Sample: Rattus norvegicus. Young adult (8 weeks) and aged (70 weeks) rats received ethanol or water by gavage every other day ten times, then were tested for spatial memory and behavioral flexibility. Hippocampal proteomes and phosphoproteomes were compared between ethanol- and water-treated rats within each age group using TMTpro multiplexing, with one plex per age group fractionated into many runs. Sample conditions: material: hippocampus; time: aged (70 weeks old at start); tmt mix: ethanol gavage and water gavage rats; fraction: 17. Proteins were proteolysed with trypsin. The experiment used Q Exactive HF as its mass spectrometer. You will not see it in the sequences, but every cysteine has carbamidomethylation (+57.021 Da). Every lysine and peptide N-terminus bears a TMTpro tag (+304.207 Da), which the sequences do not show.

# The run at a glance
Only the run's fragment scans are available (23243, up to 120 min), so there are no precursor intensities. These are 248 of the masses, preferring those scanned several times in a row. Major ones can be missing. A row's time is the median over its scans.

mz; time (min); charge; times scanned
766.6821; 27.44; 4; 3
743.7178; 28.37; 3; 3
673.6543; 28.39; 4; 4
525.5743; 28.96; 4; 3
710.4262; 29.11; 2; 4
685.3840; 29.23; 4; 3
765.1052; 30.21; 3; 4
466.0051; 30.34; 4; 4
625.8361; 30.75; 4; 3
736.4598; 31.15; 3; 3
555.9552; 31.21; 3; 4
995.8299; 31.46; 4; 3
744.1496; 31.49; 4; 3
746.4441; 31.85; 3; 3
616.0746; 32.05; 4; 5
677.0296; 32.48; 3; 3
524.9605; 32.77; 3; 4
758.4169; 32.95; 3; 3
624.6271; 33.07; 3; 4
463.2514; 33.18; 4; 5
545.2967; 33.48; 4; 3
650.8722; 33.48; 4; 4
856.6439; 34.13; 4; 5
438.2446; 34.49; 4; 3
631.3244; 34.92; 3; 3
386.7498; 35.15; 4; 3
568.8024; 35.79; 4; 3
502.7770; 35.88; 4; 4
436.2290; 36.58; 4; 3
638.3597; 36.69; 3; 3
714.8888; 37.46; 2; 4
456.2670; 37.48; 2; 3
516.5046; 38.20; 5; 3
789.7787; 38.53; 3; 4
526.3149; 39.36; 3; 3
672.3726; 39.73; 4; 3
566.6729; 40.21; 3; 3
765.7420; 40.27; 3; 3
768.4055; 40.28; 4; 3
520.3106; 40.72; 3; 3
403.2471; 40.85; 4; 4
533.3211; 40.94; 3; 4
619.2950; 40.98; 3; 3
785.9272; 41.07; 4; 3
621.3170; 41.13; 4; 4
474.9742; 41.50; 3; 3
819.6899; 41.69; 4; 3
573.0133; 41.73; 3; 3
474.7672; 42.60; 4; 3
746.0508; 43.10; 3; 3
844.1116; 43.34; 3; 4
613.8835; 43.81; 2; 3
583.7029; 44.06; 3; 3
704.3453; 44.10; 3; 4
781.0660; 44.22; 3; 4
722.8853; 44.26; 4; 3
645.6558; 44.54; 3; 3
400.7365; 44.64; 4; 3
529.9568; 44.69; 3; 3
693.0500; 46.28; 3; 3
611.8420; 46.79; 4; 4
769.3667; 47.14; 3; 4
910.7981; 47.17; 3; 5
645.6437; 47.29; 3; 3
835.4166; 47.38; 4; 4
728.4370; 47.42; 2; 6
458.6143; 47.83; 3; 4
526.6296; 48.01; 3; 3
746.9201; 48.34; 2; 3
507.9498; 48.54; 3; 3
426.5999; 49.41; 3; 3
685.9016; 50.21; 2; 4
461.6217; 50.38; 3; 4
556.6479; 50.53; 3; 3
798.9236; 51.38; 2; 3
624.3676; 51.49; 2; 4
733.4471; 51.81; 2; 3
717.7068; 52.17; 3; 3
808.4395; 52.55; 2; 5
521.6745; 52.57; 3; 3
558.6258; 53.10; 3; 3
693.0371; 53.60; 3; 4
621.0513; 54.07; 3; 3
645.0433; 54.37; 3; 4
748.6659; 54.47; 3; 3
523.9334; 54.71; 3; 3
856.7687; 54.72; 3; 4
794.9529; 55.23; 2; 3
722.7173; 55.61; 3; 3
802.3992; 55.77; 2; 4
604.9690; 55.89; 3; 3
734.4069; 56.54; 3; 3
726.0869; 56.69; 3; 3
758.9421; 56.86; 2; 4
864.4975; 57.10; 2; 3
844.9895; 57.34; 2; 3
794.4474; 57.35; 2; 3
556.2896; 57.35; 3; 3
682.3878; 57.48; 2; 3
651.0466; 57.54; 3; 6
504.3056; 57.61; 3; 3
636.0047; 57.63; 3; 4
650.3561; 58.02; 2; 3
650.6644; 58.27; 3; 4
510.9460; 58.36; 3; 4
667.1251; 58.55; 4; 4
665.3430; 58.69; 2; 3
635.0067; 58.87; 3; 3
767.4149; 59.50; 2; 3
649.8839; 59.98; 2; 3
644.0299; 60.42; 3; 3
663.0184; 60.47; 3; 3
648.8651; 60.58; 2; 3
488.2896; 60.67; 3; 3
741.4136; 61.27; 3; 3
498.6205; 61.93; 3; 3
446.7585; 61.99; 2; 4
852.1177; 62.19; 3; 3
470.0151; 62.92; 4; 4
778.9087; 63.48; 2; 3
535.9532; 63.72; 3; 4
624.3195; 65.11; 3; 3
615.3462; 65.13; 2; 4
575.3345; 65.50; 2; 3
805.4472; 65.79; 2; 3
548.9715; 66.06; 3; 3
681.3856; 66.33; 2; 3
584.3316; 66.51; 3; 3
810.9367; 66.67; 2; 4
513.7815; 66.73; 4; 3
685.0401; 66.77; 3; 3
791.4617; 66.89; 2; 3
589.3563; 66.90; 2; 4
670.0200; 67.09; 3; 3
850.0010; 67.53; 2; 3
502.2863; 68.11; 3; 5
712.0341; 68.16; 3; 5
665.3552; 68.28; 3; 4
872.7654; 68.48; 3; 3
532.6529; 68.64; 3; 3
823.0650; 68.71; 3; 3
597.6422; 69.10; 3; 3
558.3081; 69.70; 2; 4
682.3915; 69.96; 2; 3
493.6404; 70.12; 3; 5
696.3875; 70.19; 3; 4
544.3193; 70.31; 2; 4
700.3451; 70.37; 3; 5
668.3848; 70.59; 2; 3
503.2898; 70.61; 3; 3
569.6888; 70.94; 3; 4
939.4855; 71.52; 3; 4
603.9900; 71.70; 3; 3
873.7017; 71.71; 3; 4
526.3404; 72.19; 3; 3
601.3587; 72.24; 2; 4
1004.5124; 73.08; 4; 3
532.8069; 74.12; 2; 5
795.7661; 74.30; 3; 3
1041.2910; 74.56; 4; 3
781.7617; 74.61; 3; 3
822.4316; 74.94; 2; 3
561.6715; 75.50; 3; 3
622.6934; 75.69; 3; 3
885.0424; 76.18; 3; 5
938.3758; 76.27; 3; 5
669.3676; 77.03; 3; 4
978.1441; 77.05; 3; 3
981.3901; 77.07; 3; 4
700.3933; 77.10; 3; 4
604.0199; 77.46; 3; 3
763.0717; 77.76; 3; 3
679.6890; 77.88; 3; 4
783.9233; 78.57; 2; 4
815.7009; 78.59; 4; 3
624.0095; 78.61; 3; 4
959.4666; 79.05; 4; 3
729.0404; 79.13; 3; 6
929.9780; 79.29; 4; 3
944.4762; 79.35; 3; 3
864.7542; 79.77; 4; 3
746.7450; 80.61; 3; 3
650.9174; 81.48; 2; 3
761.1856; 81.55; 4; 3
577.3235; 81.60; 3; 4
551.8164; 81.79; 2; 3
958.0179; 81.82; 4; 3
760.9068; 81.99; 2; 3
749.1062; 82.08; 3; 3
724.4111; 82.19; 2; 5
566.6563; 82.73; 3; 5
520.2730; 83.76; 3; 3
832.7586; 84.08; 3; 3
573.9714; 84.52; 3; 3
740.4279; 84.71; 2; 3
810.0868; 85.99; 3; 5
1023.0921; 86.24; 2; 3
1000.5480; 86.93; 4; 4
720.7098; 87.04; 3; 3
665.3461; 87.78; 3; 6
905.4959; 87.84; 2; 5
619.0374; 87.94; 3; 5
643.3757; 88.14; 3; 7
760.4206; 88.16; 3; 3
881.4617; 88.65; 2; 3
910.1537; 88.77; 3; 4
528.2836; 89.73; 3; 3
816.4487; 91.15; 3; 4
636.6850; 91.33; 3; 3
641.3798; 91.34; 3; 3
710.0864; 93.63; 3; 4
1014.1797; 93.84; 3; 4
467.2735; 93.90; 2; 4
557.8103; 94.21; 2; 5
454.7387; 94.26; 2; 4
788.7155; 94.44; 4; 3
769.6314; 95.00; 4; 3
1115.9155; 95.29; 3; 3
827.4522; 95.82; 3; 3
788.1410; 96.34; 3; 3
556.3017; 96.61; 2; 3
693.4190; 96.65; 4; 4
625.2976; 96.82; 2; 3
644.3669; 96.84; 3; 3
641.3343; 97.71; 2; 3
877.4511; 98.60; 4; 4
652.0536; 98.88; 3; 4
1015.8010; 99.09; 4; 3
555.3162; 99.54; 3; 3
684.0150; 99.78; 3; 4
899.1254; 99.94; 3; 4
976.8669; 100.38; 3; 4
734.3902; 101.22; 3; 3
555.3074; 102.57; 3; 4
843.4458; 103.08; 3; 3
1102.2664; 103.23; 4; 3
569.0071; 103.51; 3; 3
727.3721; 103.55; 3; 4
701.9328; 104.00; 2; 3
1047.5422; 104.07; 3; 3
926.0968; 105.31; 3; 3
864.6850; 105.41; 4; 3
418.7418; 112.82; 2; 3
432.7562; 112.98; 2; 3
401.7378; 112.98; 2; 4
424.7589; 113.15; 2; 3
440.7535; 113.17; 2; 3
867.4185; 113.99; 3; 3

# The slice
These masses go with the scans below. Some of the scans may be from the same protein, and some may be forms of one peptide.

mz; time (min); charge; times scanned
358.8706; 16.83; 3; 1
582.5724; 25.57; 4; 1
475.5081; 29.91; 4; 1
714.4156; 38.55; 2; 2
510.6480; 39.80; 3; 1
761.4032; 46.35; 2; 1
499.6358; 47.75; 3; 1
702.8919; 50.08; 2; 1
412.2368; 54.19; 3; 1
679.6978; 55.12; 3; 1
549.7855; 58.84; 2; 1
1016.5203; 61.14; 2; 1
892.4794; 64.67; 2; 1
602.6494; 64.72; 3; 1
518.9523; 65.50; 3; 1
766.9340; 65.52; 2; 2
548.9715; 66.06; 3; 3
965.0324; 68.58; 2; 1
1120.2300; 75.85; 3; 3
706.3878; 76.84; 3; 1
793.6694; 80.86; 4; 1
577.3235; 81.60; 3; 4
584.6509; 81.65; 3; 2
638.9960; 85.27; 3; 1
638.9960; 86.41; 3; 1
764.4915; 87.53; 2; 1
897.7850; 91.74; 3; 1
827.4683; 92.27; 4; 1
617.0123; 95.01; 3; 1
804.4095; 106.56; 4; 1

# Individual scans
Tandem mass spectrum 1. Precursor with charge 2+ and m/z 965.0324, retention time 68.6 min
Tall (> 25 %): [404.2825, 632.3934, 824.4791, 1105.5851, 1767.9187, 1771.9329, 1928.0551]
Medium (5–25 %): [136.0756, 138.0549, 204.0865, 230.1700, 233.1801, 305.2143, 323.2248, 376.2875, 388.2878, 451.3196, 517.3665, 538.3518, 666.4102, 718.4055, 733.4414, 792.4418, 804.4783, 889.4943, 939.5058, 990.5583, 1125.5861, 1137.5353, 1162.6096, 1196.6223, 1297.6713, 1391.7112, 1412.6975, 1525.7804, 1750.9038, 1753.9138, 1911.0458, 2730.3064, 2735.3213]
Best match: VLDTAWDGTQSK (prob. 0.99)
Protein: Spectrin beta chain, non-erythrocytic 2 (Sptbn2, Q9QWN8)
Ions assigned: y1 451.3196; y2 538.3518; y3 666.4102; y5 824.4791; y6 939.5058; y7 1125.5861; y8 1196.6223; y9 1297.6713; y10 1412.6975; y11 1525.7804; b1 404.2825; b2 517.3665; b3 632.3934; b4 733.4414; b5 804.4783; b6 990.5583; b7 1105.5851; b8 1162.6096; b10 1391.7112; a1 376.2875; intact tag 305.2143

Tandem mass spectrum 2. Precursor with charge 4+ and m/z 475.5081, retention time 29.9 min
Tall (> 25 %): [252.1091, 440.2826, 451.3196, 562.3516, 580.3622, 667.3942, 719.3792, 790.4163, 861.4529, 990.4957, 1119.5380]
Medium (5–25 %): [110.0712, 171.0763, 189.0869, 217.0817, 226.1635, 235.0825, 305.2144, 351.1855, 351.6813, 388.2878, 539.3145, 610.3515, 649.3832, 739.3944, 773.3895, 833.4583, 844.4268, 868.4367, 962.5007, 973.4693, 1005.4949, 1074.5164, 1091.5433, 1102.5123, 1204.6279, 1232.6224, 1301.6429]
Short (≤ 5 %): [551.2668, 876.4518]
Best match: NHYAAEEISEK (prob. 0.99)
Protein: Spectrin beta chain, non-erythrocytic 2 (Sptbn2, Q9QWN8)
Ions assigned: y1 451.3196; y1++ 226.1635; y2 580.3622; y3 667.3942; b3 719.3792; b4 790.4163; b5 861.4529; b6 990.4957; b7 1119.5380; b8 1232.6224; y2-H2O 562.3516; y3-H2O 649.3832; b3-H2O++ 351.1855; b3-NH3++ 351.6813; b4-NH3 773.3895; b5-NH3 844.4268; b6-NH3 973.4693; b7-NH3 1102.5123; b7-H2O++ 551.2668; b9-H2O 1301.6429; a5 833.4583; a6 962.5007; a7 1091.5433; a8 1204.6279; internal SE-CO 189.0869; internal SE 217.0817; H immonium 110.0712; intact tag 305.2144

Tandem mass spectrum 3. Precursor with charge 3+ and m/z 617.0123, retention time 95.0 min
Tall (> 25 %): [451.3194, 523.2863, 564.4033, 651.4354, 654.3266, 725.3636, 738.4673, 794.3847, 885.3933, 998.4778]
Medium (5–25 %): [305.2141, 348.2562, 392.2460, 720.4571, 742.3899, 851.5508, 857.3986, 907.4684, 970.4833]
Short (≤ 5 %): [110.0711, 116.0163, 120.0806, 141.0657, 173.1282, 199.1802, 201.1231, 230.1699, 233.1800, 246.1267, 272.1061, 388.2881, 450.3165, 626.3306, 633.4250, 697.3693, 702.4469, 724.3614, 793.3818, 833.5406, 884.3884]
Best match: SMMACLLSSLK (prob. 0.99)
Protein: Protein O-GlcNAcase (Oga, Q8VIJ5)
Ions assigned: y1 451.3194; y2 564.4033; y3 651.4354; y4 738.4673; y5 851.5508; b1 392.2460; b2 523.2863; b3 654.3266; b4 725.3636; b5 885.3933; b6 998.4778; y3-H2O 633.4250; y4-H2O 720.4571; y5-H2O 833.5406; a3 626.3306; a4 697.3693; a5 857.3986; a6 970.4833; internal LS-CO 173.1282; internal LS 201.1231; intact tag 305.2141

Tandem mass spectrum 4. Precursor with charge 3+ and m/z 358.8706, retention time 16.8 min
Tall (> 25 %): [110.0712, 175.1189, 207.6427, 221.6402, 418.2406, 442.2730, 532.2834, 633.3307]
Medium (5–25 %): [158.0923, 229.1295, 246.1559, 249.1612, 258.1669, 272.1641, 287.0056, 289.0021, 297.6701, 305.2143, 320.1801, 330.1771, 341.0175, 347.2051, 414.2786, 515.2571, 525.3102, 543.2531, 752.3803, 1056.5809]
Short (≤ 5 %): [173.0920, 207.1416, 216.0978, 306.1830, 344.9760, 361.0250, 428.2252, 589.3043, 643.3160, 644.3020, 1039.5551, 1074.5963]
Best match: HTNATAR (prob. 0.99)
Protein: Actin-related protein 2/3 complex subunit 2 (Arpc2, P85970)
Ions assigned: y1 175.1189; y2 246.1559; y3 347.2051; y4 418.2406; y5 532.2834; y6 633.3307; b1 442.2730; b1++ 221.6402; b2++ 272.1641; y1-NH3 158.0923; y2-NH3 229.1295; y3-NH3 330.1771; y5-NH3 515.2571; b2-H2O 525.3102; b3-H2O++ 320.1801; a1 414.2786; precursor 1074.5963; internal AT 173.0920; internal TN 216.0978; H immonium 110.0712; intact tag 305.2143

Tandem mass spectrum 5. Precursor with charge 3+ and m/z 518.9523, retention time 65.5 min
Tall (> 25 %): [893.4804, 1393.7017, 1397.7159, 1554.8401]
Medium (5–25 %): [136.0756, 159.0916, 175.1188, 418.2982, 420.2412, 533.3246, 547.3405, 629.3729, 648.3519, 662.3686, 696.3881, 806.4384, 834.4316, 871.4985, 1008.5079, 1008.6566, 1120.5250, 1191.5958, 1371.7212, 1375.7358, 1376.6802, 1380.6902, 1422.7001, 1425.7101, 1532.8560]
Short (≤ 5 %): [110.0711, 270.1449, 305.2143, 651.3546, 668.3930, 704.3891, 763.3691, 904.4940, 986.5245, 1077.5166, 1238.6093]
Best match: LEDLEVVQQR, carrying a sodium ion in place of a proton (+21.982 Da) at an undetermined site (prob. 0.90)
Protein: Spectrin beta chain, non-erythrocytic 2 (Sptbn2, Q9QWN8)
Ions assigned: y1 175.1188; y5 629.3729; y7 893.4804; y8 1008.5079; b1 418.2982; b2 547.3405; b3 662.3686; y6-NH3 763.3691; y9-NH3 1120.5250; precursor 1554.8401; intact tag 305.2143

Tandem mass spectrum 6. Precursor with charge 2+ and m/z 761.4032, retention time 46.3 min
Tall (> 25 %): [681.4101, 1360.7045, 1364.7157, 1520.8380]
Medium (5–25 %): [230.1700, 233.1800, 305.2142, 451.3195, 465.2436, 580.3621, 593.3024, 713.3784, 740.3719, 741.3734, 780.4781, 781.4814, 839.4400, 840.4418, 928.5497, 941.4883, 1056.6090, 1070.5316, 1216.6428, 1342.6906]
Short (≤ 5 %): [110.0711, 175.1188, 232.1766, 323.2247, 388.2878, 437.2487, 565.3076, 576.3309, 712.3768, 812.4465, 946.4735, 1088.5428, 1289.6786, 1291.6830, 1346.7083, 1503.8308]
Best match: no reliable match

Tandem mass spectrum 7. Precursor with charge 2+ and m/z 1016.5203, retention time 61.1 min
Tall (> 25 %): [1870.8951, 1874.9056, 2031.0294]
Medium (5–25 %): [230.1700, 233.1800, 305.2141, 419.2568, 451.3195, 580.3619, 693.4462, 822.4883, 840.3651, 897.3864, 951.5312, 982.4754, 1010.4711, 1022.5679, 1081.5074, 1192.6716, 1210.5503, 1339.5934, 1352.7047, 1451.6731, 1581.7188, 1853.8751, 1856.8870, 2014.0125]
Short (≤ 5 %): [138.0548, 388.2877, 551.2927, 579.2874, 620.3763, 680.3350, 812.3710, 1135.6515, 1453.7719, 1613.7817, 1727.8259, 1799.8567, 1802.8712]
Best match: NCTCGLAEELEK (prob. 0.99)
Protein: Anamorsin (Ciapin1, Q5XID1)
Ions assigned: y1 451.3195; y2 580.3619; y3 693.4462; y4 822.4883; y5 951.5312; y6 1022.5679; y7 1135.6515; y8 1192.6716; y9 1352.7047; y11 1613.7817; b1 419.2568; b2 579.2874; b3 680.3350; b4 840.3651; b5 897.3864; b6 1010.4711; b7 1081.5074; b8 1210.5503; b9 1339.5934; b11 1581.7188; a2 551.2927; a4 812.3710; a6 982.4754; intact tag 305.2141

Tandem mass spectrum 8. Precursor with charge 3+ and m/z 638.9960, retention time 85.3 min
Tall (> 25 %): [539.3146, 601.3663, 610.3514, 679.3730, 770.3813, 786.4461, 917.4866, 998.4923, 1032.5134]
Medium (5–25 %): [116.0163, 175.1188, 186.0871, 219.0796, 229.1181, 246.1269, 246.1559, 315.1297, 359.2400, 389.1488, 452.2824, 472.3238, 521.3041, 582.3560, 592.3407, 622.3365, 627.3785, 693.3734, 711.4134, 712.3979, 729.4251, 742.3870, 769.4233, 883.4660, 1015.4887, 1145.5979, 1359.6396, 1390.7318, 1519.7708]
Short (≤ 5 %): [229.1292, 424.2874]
Best match: FSACIDMGQELLAR (prob. 0.99)
Protein: Spectrin beta chain, non-erythrocytic 2 (Sptbn2, Q9QWN8)
Ions assigned: y1 175.1188; y2 246.1559; y3 359.2400; y4 472.3238; y5 601.3663; y6 729.4251; y7 786.4461; y8 917.4866; y9 1032.5134; y10 1145.5979; b1 452.2824; b2 539.3146; b3 610.3514; b4 770.3813; b5 883.4660; b6 998.4923; y2-NH3 229.1292; y6-H2O 711.4134; y6-NH3 712.3979; y7-NH3 769.4233; y9-NH3 1015.4887; y12-NH3 1359.6396; b2-H2O 521.3041; b3-H2O 592.3407; a1 424.2874; a3 582.3560; a4 742.3870; internal GQ 186.0871; internal ID 229.1181; internal GQE 315.1297; internal CID 389.1488

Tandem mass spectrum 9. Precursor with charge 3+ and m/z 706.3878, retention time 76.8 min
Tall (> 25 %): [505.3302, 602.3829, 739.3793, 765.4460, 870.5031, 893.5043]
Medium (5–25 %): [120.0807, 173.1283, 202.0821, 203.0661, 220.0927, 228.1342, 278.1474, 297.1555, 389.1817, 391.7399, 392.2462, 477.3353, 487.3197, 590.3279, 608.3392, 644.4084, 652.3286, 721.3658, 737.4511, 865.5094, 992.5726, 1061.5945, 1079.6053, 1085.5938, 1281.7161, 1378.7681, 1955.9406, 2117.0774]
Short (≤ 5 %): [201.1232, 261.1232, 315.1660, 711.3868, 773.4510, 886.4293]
Best match: AMTMPPVSQPEGSIVLR (prob. 0.90)
Protein: Spectrin beta chain, non-erythrocytic 2 (Sptbn2, Q9QWN8)
Ions assigned: y6 644.4084; y7 773.4510; y8 870.5031; y10 1085.5938; y12 1281.7161; y13 1378.7681; b3 608.3392; b4 739.3793; b3-H2O 590.3279; b4-H2O 721.3658; a4 711.3868; internal VSQ-H2O 297.1555; internal VSQ 315.1660

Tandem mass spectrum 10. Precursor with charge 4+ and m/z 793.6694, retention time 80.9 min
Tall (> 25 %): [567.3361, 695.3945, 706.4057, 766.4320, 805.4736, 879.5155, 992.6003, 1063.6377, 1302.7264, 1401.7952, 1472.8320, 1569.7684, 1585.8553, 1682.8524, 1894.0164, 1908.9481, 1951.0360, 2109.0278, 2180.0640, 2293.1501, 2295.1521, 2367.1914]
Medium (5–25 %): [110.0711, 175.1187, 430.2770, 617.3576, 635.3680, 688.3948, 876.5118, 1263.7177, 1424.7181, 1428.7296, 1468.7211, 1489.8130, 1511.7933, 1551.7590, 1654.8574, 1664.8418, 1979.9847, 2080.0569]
Best match: unidentified

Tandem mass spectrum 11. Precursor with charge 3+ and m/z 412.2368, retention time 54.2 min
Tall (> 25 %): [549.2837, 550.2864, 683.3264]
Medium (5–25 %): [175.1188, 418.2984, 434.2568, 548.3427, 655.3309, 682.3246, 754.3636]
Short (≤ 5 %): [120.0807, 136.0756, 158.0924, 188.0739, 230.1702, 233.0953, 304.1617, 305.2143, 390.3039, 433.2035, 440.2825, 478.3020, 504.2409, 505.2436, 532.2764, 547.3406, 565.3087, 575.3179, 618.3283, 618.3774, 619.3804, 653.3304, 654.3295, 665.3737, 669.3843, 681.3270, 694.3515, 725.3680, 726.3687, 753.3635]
Best match: LEALAEER (prob. 0.90)
Protein: Spectrin beta chain, non-erythrocytic 2 (Sptbn2, Q9QWN8)
Ions assigned: y1 175.1188; y2 304.1617; y3 433.2035; y4 504.2409; b1 418.2984; b2 547.3406; b3 618.3774; y1-NH3 158.0924; a1 390.3039; intact tag 305.2143

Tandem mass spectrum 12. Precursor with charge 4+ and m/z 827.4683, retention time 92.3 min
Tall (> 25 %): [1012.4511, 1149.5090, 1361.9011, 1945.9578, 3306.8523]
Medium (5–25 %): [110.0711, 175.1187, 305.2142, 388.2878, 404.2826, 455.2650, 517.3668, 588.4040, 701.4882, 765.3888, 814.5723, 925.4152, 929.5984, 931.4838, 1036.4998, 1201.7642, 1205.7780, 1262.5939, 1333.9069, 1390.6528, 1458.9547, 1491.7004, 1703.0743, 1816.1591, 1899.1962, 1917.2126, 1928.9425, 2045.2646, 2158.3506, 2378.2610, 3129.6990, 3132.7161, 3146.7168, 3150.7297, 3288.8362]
Best match: VLALLDKPPFLTQLHSCFQTVDR (prob. 0.99)
Protein: Protein kinase C alpha type (Prkca, P05696)
Ions assigned: y1 175.1187; y6 765.3888; y7 925.4152; y8 1012.4511; y9 1149.5090; y10 1262.5939; y11 1390.6528; y12 1491.7004; y16 1945.9578; y17 2378.2610; b1 404.2826; b2 517.3668; b3 588.4040; b4 701.4882; b5 814.5723; b6 929.5984; b7 1361.9011; b8 1458.9547; b10 1703.0743; b11 1816.1591; b12 1917.2126; b13 2045.2646; b14 2158.3506; b22 3132.7161; y16-NH3 1928.9425; b12-H2O 1899.1962; a7 1333.9069; precursor 3306.8523; internal PPFL 455.2650; H immonium 110.0711; intact tag 305.2142

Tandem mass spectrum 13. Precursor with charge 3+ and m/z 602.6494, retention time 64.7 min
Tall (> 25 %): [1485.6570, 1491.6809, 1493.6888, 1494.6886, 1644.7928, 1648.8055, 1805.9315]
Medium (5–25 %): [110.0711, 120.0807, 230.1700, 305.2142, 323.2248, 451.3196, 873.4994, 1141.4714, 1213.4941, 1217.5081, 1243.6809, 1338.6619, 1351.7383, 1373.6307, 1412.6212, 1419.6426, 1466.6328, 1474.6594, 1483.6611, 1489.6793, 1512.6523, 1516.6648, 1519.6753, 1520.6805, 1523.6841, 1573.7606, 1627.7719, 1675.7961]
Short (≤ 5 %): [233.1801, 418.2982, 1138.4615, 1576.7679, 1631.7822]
Best match: no peptide assigned

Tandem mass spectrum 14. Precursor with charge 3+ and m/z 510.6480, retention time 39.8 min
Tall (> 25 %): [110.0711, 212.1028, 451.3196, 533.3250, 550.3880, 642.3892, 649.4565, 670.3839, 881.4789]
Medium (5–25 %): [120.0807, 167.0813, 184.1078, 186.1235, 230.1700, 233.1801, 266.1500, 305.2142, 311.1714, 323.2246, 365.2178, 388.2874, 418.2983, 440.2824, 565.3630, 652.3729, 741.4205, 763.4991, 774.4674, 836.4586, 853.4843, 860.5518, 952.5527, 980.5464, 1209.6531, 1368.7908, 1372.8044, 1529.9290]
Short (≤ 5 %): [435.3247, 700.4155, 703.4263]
Best match: LDHPNVVK (prob. 0.99)
Protein: Calcium/calmodulin-dependent protein kinase kinase 2 (Camkk2, O88831)
Ions assigned: y1 451.3196; y2 550.3880; y3 649.4565; y4 763.4991; y5 860.5518; b1 418.2983; b2 533.3250; b3 670.3839; b5 881.4789; b6 980.5464; b3-H2O 652.3729; a3 642.3892; a5 853.4843; a6 952.5527; precursor 1529.9290; internal PN-CO 184.1078; internal PN 212.1028; internal PNV 311.1714; H immonium 110.0711; intact tag 305.2142

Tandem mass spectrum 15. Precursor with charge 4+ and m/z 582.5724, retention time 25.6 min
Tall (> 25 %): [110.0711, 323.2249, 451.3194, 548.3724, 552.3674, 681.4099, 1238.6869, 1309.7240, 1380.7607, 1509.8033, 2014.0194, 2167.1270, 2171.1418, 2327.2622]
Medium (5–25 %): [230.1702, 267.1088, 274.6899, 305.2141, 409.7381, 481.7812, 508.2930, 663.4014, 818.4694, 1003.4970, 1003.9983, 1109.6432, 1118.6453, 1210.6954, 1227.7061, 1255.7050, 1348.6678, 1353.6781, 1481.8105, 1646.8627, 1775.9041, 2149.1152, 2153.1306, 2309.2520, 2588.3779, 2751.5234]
Best match: KEENEAAEHETK (prob. 0.99)
Protein: Solute carrier family 43, member 3 (Slc43a3, A0ABK0LPJ3)
Ions assigned: y1 451.3194; y2 552.3674; y3 681.4099; y4 818.4694; y4++ 409.7381; b4 1109.6432; b5 1238.6869; b6 1309.7240; b7 1380.7607; b8 1509.8033; b9 1646.8627; b10 1775.9041; y3-H2O 663.4014; a5 1210.6954; a8 1481.8105; precursor 2327.2622; internal EH 267.1088; H immonium 110.0711; intact tag 305.2141

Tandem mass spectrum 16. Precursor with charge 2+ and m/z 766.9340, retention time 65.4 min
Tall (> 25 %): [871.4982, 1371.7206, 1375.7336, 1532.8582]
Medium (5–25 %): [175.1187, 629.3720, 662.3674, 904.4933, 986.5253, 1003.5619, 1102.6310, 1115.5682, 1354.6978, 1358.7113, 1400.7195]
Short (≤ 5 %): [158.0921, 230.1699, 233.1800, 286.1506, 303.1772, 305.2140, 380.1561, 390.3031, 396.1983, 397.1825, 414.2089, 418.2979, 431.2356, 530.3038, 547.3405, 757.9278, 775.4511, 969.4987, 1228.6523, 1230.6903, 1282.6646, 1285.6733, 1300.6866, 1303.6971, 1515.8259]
Relative to scan 5, this peptide measures about 21.98 Da lighter. The peaks in common include that scan's b1, b2, b3, y1 and y5. Shifted by that mass: scan 5's y7 to 871.4982, y8 to 986.5253.
Best match: LEDLEVVQQR (prob. 0.99)
Protein: Spectrin beta chain, non-erythrocytic 2 (Sptbn2, Q9QWN8)
Ions assigned: y1 175.1187; y2 303.1772; y3 431.2356; y4 530.3038; y5 629.3720; y7 871.4982; y8 986.5253; y9 1115.5682; b1 418.2979; b2 547.3405; b3 662.3674; b4 775.4511; b5 904.4933; b6 1003.5619; b7 1102.6310; b8 1230.6903; y1-NH3 158.0921; y2-NH3 286.1506; y3-NH3 414.2089; y8-NH3 969.4987; a1 390.3031; precursor-H2O++ 757.9278; precursor 1532.8582; intact tag 305.2140

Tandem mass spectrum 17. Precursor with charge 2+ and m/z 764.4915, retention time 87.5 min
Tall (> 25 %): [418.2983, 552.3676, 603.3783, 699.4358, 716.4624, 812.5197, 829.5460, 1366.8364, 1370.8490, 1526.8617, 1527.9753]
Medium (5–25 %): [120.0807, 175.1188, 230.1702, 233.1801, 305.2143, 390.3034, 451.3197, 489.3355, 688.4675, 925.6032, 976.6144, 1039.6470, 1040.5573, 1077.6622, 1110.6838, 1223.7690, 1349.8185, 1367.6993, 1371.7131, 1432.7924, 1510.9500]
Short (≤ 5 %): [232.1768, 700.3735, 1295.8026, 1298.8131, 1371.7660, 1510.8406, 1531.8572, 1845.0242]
Best match: LANILFTK (prob. 0.99)
Protein: NADP-retinol dehydrogenase (Rdh11, Q6TUD3)
Ions assigned: y1 451.3197; y2 552.3676; y3 699.4358; y4 812.5197; y5 925.6032; y6 1039.6470; y7 1110.6838; b1 418.2983; b2 489.3355; b3 603.3783; b4 716.4624; b5 829.5460; b6 976.6144; b7 1077.6622; a1 390.3034; a4 688.4675; precursor 1527.9753; F immonium 120.0807; intact tag 305.2143

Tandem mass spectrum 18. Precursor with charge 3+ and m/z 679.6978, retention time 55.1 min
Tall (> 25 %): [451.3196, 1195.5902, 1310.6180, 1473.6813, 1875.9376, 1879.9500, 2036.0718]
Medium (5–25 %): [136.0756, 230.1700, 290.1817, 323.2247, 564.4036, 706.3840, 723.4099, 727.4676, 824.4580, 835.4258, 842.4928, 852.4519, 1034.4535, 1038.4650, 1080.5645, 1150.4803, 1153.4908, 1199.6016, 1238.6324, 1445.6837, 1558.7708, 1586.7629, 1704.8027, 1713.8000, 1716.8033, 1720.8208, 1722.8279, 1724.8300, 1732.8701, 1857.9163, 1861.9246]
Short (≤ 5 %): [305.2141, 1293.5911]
Best match: FRDELDDDYIK (prob. 0.50) / FRDEVEDDYIK (prob. 0.40)
More than one peptide fits the precursor and some of the fragments.
Ions assigned (first sequence): y1 451.3196; y2 564.4036; y3 727.4676; y4 842.4928; b3 723.4099; b4 852.4519; b6 1080.5645; b7 1195.5902; b8 1310.6180; b9 1473.6813; b10 1586.7629; b3-NH3 706.3840; b4-NH3 835.4258; b8-NH3 1293.5911; a4 824.4580; a9 1445.6837; a10 1558.7708; Y immonium 136.0756; intact tag 305.2141

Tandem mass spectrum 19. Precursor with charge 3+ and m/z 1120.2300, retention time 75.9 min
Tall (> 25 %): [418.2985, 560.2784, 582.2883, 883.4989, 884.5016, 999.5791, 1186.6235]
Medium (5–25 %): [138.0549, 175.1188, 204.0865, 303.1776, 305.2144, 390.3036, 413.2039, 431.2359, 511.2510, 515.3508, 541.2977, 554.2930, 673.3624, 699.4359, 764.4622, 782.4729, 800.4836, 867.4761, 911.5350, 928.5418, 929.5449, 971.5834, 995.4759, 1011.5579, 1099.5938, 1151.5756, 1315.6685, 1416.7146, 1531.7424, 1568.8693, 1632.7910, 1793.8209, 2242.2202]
Best match: LPPSTQAPSINGVCTDTESSQ[+0.9840]PLLEQQR (prob. 0.65)
Protein: Spectrin beta chain, non-erythrocytic 2 (Sptbn2, Q9QWN8), if the peptide is right
Ions assigned: y1 175.1188; y2 303.1776; y3 431.2359; y4 560.2784; y5 673.3624; y7 883.4989; b1 418.2985; b2 515.3508; b4 699.4359; b5 800.4836; b6 928.5418; b7 999.5791; b5-H2O 782.4729; a1 390.3036; a7 971.5834; internal PPSTQ 511.2510; internal PPSTQA 582.2883; intact tag 305.2144

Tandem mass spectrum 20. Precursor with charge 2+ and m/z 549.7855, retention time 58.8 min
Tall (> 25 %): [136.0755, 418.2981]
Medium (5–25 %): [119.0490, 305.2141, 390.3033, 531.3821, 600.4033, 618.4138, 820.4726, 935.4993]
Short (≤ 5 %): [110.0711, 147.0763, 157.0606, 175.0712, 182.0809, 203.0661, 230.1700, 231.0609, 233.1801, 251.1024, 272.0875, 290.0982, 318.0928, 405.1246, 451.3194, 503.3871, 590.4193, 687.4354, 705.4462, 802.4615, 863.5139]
Best match: no reliable match

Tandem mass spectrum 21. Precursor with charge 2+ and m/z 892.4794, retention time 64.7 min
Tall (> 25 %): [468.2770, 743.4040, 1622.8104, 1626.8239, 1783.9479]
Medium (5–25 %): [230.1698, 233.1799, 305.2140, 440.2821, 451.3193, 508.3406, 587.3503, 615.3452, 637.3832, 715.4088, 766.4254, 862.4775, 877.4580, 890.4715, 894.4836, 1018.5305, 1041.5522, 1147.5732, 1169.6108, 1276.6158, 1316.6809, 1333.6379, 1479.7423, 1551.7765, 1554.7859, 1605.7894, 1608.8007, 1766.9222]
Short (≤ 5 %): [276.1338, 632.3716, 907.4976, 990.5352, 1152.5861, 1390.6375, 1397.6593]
Best match: YFQFQEEGK (prob. 0.99)
Protein: Actin-related protein 2/3 complex subunit 2 (Arpc2, P85970)
Ions assigned: y1 451.3193; y2 508.3406; y3 637.3832; y4 766.4254; y5 894.4836; y6 1041.5522; y7 1169.6108; y8 1316.6809; b1 468.2770; b2 615.3452; b3 743.4040; b4 890.4715; b5 1018.5305; b6 1147.5732; b7 1276.6158; b8 1333.6379; y5-NH3 877.4580; y7-NH3 1152.5861; a1 440.2821; a2 587.3503; a3 715.4088; a4 862.4775; a5 990.5352; precursor 1783.9479; internal FQ 276.1338; intact tag 305.2140

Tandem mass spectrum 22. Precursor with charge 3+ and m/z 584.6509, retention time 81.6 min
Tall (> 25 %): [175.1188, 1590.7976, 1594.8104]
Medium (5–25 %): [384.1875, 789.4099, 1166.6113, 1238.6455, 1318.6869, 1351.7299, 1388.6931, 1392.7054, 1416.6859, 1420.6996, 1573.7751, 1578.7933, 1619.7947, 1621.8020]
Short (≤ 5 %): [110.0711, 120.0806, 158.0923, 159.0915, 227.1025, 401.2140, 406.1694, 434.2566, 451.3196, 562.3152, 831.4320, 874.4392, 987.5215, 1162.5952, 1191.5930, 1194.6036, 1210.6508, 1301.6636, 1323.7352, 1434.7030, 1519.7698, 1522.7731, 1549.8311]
Best match: unidentified

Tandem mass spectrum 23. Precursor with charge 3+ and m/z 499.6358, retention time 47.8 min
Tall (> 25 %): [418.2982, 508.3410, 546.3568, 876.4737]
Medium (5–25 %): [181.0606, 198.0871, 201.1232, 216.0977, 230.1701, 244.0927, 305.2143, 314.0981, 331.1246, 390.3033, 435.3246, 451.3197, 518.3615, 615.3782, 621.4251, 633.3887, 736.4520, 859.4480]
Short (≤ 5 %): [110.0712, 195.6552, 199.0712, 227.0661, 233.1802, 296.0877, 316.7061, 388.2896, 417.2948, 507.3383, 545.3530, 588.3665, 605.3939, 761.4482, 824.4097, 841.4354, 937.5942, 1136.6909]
Best match: LQSQDLGK (prob. 0.99)
Protein: Spectrin beta chain, non-erythrocytic 2 (Sptbn2, Q9QWN8)
Ions assigned: y1 451.3197; y2 508.3410; y3 621.4251; y4 736.4520; b1 418.2982; b2 546.3568; b3 633.3887; b4 761.4482; b5 876.4737; b3-H2O 615.3782; b5-NH3 859.4480; a1 390.3033; a2 518.3615; a3 605.3939; internal QS-H2O 198.0871; internal QS 216.0977; internal QD 244.0927; internal SQD 331.1246; intact tag 305.2143

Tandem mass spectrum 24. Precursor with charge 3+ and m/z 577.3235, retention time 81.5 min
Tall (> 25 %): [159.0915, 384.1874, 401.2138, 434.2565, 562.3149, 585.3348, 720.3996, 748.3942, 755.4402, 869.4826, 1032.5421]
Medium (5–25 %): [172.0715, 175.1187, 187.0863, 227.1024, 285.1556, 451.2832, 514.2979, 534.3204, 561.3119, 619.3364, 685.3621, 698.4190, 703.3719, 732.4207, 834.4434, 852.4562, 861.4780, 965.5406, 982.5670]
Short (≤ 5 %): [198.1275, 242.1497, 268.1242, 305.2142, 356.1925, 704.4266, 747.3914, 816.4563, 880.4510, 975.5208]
Best match: EQWLNGLALPER (prob. 0.99)
Protein: Spectrin beta chain, non-erythrocytic 2 (Sptbn2, Q9QWN8)
Ions assigned: y1 175.1187; y3 401.2138; y4 514.2979; y5 585.3348; y6 698.4190; y7 755.4402; y8 869.4826; y9 982.5670; b1 434.2565; b2 562.3149; b3 748.3942; b4 861.4780; b5 975.5208; b6 1032.5421; y3-NH3 384.1874; y8-NH3 852.4562; y9-NH3 965.5406; a2 534.3204; a3 720.3996; internal NG 172.0715; internal PE 227.1024; internal GLA 242.1497; internal LNG 285.1556; internal NGLA 356.1925; W immonium 159.0915; intact tag 305.2142

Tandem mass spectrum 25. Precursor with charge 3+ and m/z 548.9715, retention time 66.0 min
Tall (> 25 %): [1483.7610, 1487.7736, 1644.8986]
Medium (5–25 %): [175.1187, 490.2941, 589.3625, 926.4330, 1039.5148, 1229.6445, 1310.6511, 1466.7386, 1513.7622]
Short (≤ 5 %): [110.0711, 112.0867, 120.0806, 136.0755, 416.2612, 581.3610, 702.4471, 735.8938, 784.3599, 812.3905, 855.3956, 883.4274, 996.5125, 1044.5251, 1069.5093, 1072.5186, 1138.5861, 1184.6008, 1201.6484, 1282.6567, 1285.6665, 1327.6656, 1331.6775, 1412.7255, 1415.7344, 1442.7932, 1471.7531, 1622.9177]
Best match: GQVLAAAYELQR, carrying a sodium ion in place of a proton (+21.982 Da) at an undetermined site (prob. 0.40)
Protein: Spectrin beta chain, non-erythrocytic 2 (Sptbn2, Q9QWN8), if the peptide is right
Ions assigned: y1 175.1187; y3 416.2612; b2 490.2941; b3 589.3625; b4 702.4471; b9 1229.6445; y6-NH3 784.3599; y7-NH3 855.3956; y8-NH3 926.4330; y9-NH3 1039.5148; y10-NH3 1138.5861; a9 1201.6484; precursor 1644.8986; R-NH3 immonium 112.0867; Y immonium 136.0755

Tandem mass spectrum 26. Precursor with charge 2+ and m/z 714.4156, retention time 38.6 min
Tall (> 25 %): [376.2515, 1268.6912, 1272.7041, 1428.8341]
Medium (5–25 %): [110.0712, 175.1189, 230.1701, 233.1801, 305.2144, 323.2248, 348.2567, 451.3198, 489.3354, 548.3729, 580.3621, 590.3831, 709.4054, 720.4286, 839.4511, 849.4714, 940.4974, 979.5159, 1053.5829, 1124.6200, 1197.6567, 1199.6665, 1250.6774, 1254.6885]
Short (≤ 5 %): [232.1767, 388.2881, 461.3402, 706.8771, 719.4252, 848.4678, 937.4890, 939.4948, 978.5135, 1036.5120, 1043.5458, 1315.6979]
Best match: AITEEEK (prob. 0.99)
Protein: Large ribosomal subunit protein eL13 (Rpl13, P41123)
Ions assigned: y1 451.3198; y2 580.3621; y3 709.4054; y5 939.4948; b1 376.2515; b2 489.3354; b3 590.3831; b4 719.4252; b5 848.4678; a1 348.2567; a2 461.3402; intact tag 305.2144

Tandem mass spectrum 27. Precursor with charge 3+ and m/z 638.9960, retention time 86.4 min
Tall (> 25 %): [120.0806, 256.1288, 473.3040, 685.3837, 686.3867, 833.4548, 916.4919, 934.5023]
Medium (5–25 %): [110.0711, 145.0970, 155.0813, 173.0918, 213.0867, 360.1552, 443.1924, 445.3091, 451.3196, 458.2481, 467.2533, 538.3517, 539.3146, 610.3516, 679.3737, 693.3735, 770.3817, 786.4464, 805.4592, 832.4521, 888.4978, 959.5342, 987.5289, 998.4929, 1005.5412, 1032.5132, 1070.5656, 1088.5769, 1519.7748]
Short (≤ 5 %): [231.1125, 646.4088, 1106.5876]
The same precursor as scan 8. Recurring here: scan 8's b2, b3, b4, b6, y7 and y9.
Best match: FSACIDMGQELLAR (prob. 0.90)
Protein: Spectrin beta chain, non-erythrocytic 2 (Sptbn2, Q9QWN8)
Ions assigned: y7 786.4464; y9 1032.5132; b2 539.3146; b3 610.3516; b4 770.3817; b6 998.4929; F immonium 120.0806

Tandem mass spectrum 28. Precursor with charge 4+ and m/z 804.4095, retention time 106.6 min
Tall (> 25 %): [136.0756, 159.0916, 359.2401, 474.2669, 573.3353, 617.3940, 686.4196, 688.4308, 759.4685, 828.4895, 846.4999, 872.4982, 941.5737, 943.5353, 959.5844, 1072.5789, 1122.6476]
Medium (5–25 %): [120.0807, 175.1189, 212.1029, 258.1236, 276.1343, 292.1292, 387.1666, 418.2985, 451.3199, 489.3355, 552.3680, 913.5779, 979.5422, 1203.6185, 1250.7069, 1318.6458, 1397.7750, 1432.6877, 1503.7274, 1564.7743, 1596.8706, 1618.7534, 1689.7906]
Best match: LAQAASLYQFQADANDMEAWLVDALR (prob. 0.99)
Protein: Spectrin beta chain, non-erythrocytic 2 (Sptbn2, Q9QWN8)
Ions assigned: y1 175.1189; y3 359.2401; y4 474.2669; y5 573.3353; y6 686.4196; y7 872.4982; y8 943.5353; y9 1072.5789; y10 1203.6185; y11 1318.6458; y12 1432.6877; y13 1503.7274; y14 1618.7534; y15 1689.7906; b1 418.2985; b2 489.3355; b3 617.3940; b4 688.4308; b5 759.4685; b6 846.4999; b7 959.5844; b8 1122.6476; b9 1250.7069; b10 1397.7750; b12 1596.8706; b6-H2O 828.4895; b7-H2O 941.5737; internal AW 258.1236; internal QF 276.1343; internal YQ 292.1292; internal EAW 387.1666; F immonium 120.0807; Y immonium 136.0756; W immonium 159.0916

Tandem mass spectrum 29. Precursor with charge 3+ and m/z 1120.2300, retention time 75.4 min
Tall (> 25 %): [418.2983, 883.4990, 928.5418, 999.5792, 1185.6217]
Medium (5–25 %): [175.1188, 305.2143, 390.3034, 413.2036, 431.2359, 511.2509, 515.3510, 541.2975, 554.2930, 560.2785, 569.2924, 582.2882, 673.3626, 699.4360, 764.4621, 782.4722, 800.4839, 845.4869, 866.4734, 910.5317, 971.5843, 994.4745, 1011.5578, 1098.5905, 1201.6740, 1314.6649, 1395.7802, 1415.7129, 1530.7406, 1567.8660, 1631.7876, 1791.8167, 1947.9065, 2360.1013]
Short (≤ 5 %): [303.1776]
Best match: LPPSTQAPSIN[+0.9840]GVCTDTESSQPLLEQQR (prob. 0.95)
Protein: Spectrin beta chain, non-erythrocytic 2 (Sptbn2, Q9QWN8)
Ions assigned: y1 175.1188; y2 303.1776; y3 431.2359; y4 560.2785; y5 673.3626; y7 883.4990; y8 1011.5578; y9 1098.5905; y10 1185.6217; y11 1314.6649; y12 1415.7129; y13 1530.7406; y14 1631.7876; y15 1791.8167; y17 1947.9065; y21 2360.1013; b1 418.2983; b2 515.3510; b4 699.4360; b5 800.4839; b6 928.5418; b7 999.5792; b13 1567.8660; y7-NH3 866.4734; b5-H2O 782.4722; b6-H2O 910.5317; a1 390.3034; a7 971.5843; internal PSIN[+0.9840] 413.2036; internal PPSTQ 511.2509; internal PSIN[+0.9840]GV 569.2924; internal PPSTQA 582.2882; intact tag 305.2143

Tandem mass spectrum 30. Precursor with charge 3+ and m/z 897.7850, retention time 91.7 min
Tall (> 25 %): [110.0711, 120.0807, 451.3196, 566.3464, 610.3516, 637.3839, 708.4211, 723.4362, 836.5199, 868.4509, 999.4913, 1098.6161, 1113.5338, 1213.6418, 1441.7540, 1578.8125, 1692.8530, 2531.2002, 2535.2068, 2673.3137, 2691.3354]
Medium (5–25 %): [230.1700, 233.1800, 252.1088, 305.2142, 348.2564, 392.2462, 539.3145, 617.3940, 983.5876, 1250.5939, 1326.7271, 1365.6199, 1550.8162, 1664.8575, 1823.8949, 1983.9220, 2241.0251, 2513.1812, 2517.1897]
Best match: SFALLFDDIDHNMCAADK (prob. 0.99)
Protein: Protein O-GlcNAcase (Oga, Q8VIJ5)
Ions assigned: y1 451.3196; y2 566.3464; y3 637.3839; y4 708.4211; y5 868.4509; y6 999.4913; y7 1113.5338; y8 1250.5939; y9 1365.6199; b1 392.2462; b2 539.3145; b3 610.3516; b4 723.4362; b5 836.5199; b6 983.5876; b7 1098.6161; b8 1213.6418; b9 1326.7271; b10 1441.7540; b11 1578.8125; b12 1692.8530; b13 1823.8949; b14 1983.9220; b17 2241.0251; a11 1550.8162; a12 1664.8575; precursor 2691.3354; internal HN 252.1088; H immonium 110.0711; F immonium 120.0807; intact tag 305.2142

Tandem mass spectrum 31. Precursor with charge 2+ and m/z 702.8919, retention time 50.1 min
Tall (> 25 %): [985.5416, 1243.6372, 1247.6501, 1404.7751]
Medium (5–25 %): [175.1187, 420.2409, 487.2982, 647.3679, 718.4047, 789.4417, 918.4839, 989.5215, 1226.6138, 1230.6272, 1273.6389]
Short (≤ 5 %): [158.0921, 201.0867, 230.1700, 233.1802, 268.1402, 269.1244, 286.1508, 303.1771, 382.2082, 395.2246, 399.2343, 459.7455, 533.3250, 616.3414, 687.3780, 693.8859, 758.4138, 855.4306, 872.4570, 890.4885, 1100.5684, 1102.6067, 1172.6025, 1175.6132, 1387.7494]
Best match: DLNAAEALQR (prob. 0.99)
Protein: Spectrin beta chain, non-erythrocytic 2 (Sptbn2, Q9QWN8)
Ions assigned: y1 175.1187; y2 303.1771; y4 487.2982; y5 616.3414; y6 687.3780; y7 758.4138; y8 872.4570; y9 985.5416; b1 420.2409; b2 533.3250; b3 647.3679; b4 718.4047; b5 789.4417; b6 918.4839; b7 989.5215; b8 1102.6067; y1-NH3 158.0921; y2-NH3 286.1508; y3-NH3 399.2343; y8-NH3 855.4306; a6 890.4885; precursor-H2O++ 693.8859; precursor 1404.7751

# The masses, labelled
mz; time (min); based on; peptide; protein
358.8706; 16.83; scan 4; HTNATAR; Arpc2
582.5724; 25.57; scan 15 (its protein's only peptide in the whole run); KEENEAAEHETK; Slc43a3 (rests on one peptide)
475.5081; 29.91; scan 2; NHYAAEEISEK; Sptbn2
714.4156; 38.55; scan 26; AITEEEK; Rpl13
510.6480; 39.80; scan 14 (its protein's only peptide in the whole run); LDHPNVVK; Camkk2 (rests on one peptide)
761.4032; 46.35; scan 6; not assigned; -
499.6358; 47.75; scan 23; LQSQDLGK; Sptbn2
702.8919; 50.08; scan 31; DLNAAEALQR; Sptbn2
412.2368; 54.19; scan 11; LEALAEER; Sptbn2
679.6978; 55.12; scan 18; FRDELDDDYIK (only a guess); -
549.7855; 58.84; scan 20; not assigned; -
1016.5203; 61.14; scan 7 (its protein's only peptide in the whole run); NCTCGLAEELEK; Ciapin1 (rests on one peptide)
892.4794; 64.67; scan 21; YFQFQEEGK; Arpc2
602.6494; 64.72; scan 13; not assigned; -
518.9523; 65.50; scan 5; LEDLEVVQQR + a sodium ion in place of a proton (+21.982 Da) (site open); Sptbn2
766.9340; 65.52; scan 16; LEDLEVVQQR; Sptbn2
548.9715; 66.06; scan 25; GQVLAAAYELQR with a sodium ion in place of a proton (+21.982 Da); the site is not settled (only a guess); Sptbn2, if the peptide is right
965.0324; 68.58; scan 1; VLDTAWDGTQSK; Sptbn2
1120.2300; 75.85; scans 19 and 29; LPPSTQAPSIN[+0.9840]GVCTDTESSQPLLEQQR; Sptbn2
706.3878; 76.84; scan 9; AMTMPPVSQPEGSIVLR; Sptbn2
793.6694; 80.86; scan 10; not assigned; -
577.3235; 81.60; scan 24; EQWLNGLALPER; Sptbn2
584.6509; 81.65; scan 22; not assigned; -
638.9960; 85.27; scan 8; FSACIDMGQELLAR; Sptbn2
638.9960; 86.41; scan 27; FSACIDMGQELLAR; Sptbn2
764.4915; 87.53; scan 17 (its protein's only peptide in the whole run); LANILFTK; Rdh11 (rests on one peptide)
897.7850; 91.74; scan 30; SFALLFDDIDHNMCAADK; Oga
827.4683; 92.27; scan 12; VLALLDKPPFLTQLHSCFQTVDR; Prkca
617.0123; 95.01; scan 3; SMMACLLSSLK; Oga
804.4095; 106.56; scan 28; LAQAASLYQFQADANDMEAWLVDALR; Sptbn2

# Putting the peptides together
- Scans 1, 2, 5, 8, 9, 11, 16, 23, 24, 27, 28, 29 and 31: 11 peptides of Spectrin beta chain, non-erythrocytic 2 (Sptbn2, Q9QWN8). These scans cover residues 554-561, 732-739, 743-768, 872-893, 1831-1840, 1963-1987, 2118-2157 and 2352-2368 of its 2388 residues. Scans 19 and 25 may belong here too.
- Scans 3 and 30: 2 peptides of Protein O-GlcNAcase (Oga, Q8VIJ5). These scans cover residues 168-185 and 859-869 of its 916 residues.
- Scans 4 and 21: 2 peptides of Actin-related protein 2/3 complex subunit 2 (Arpc2, P85970). These scans cover residues 128-136 and 231-237 of its 300 residues.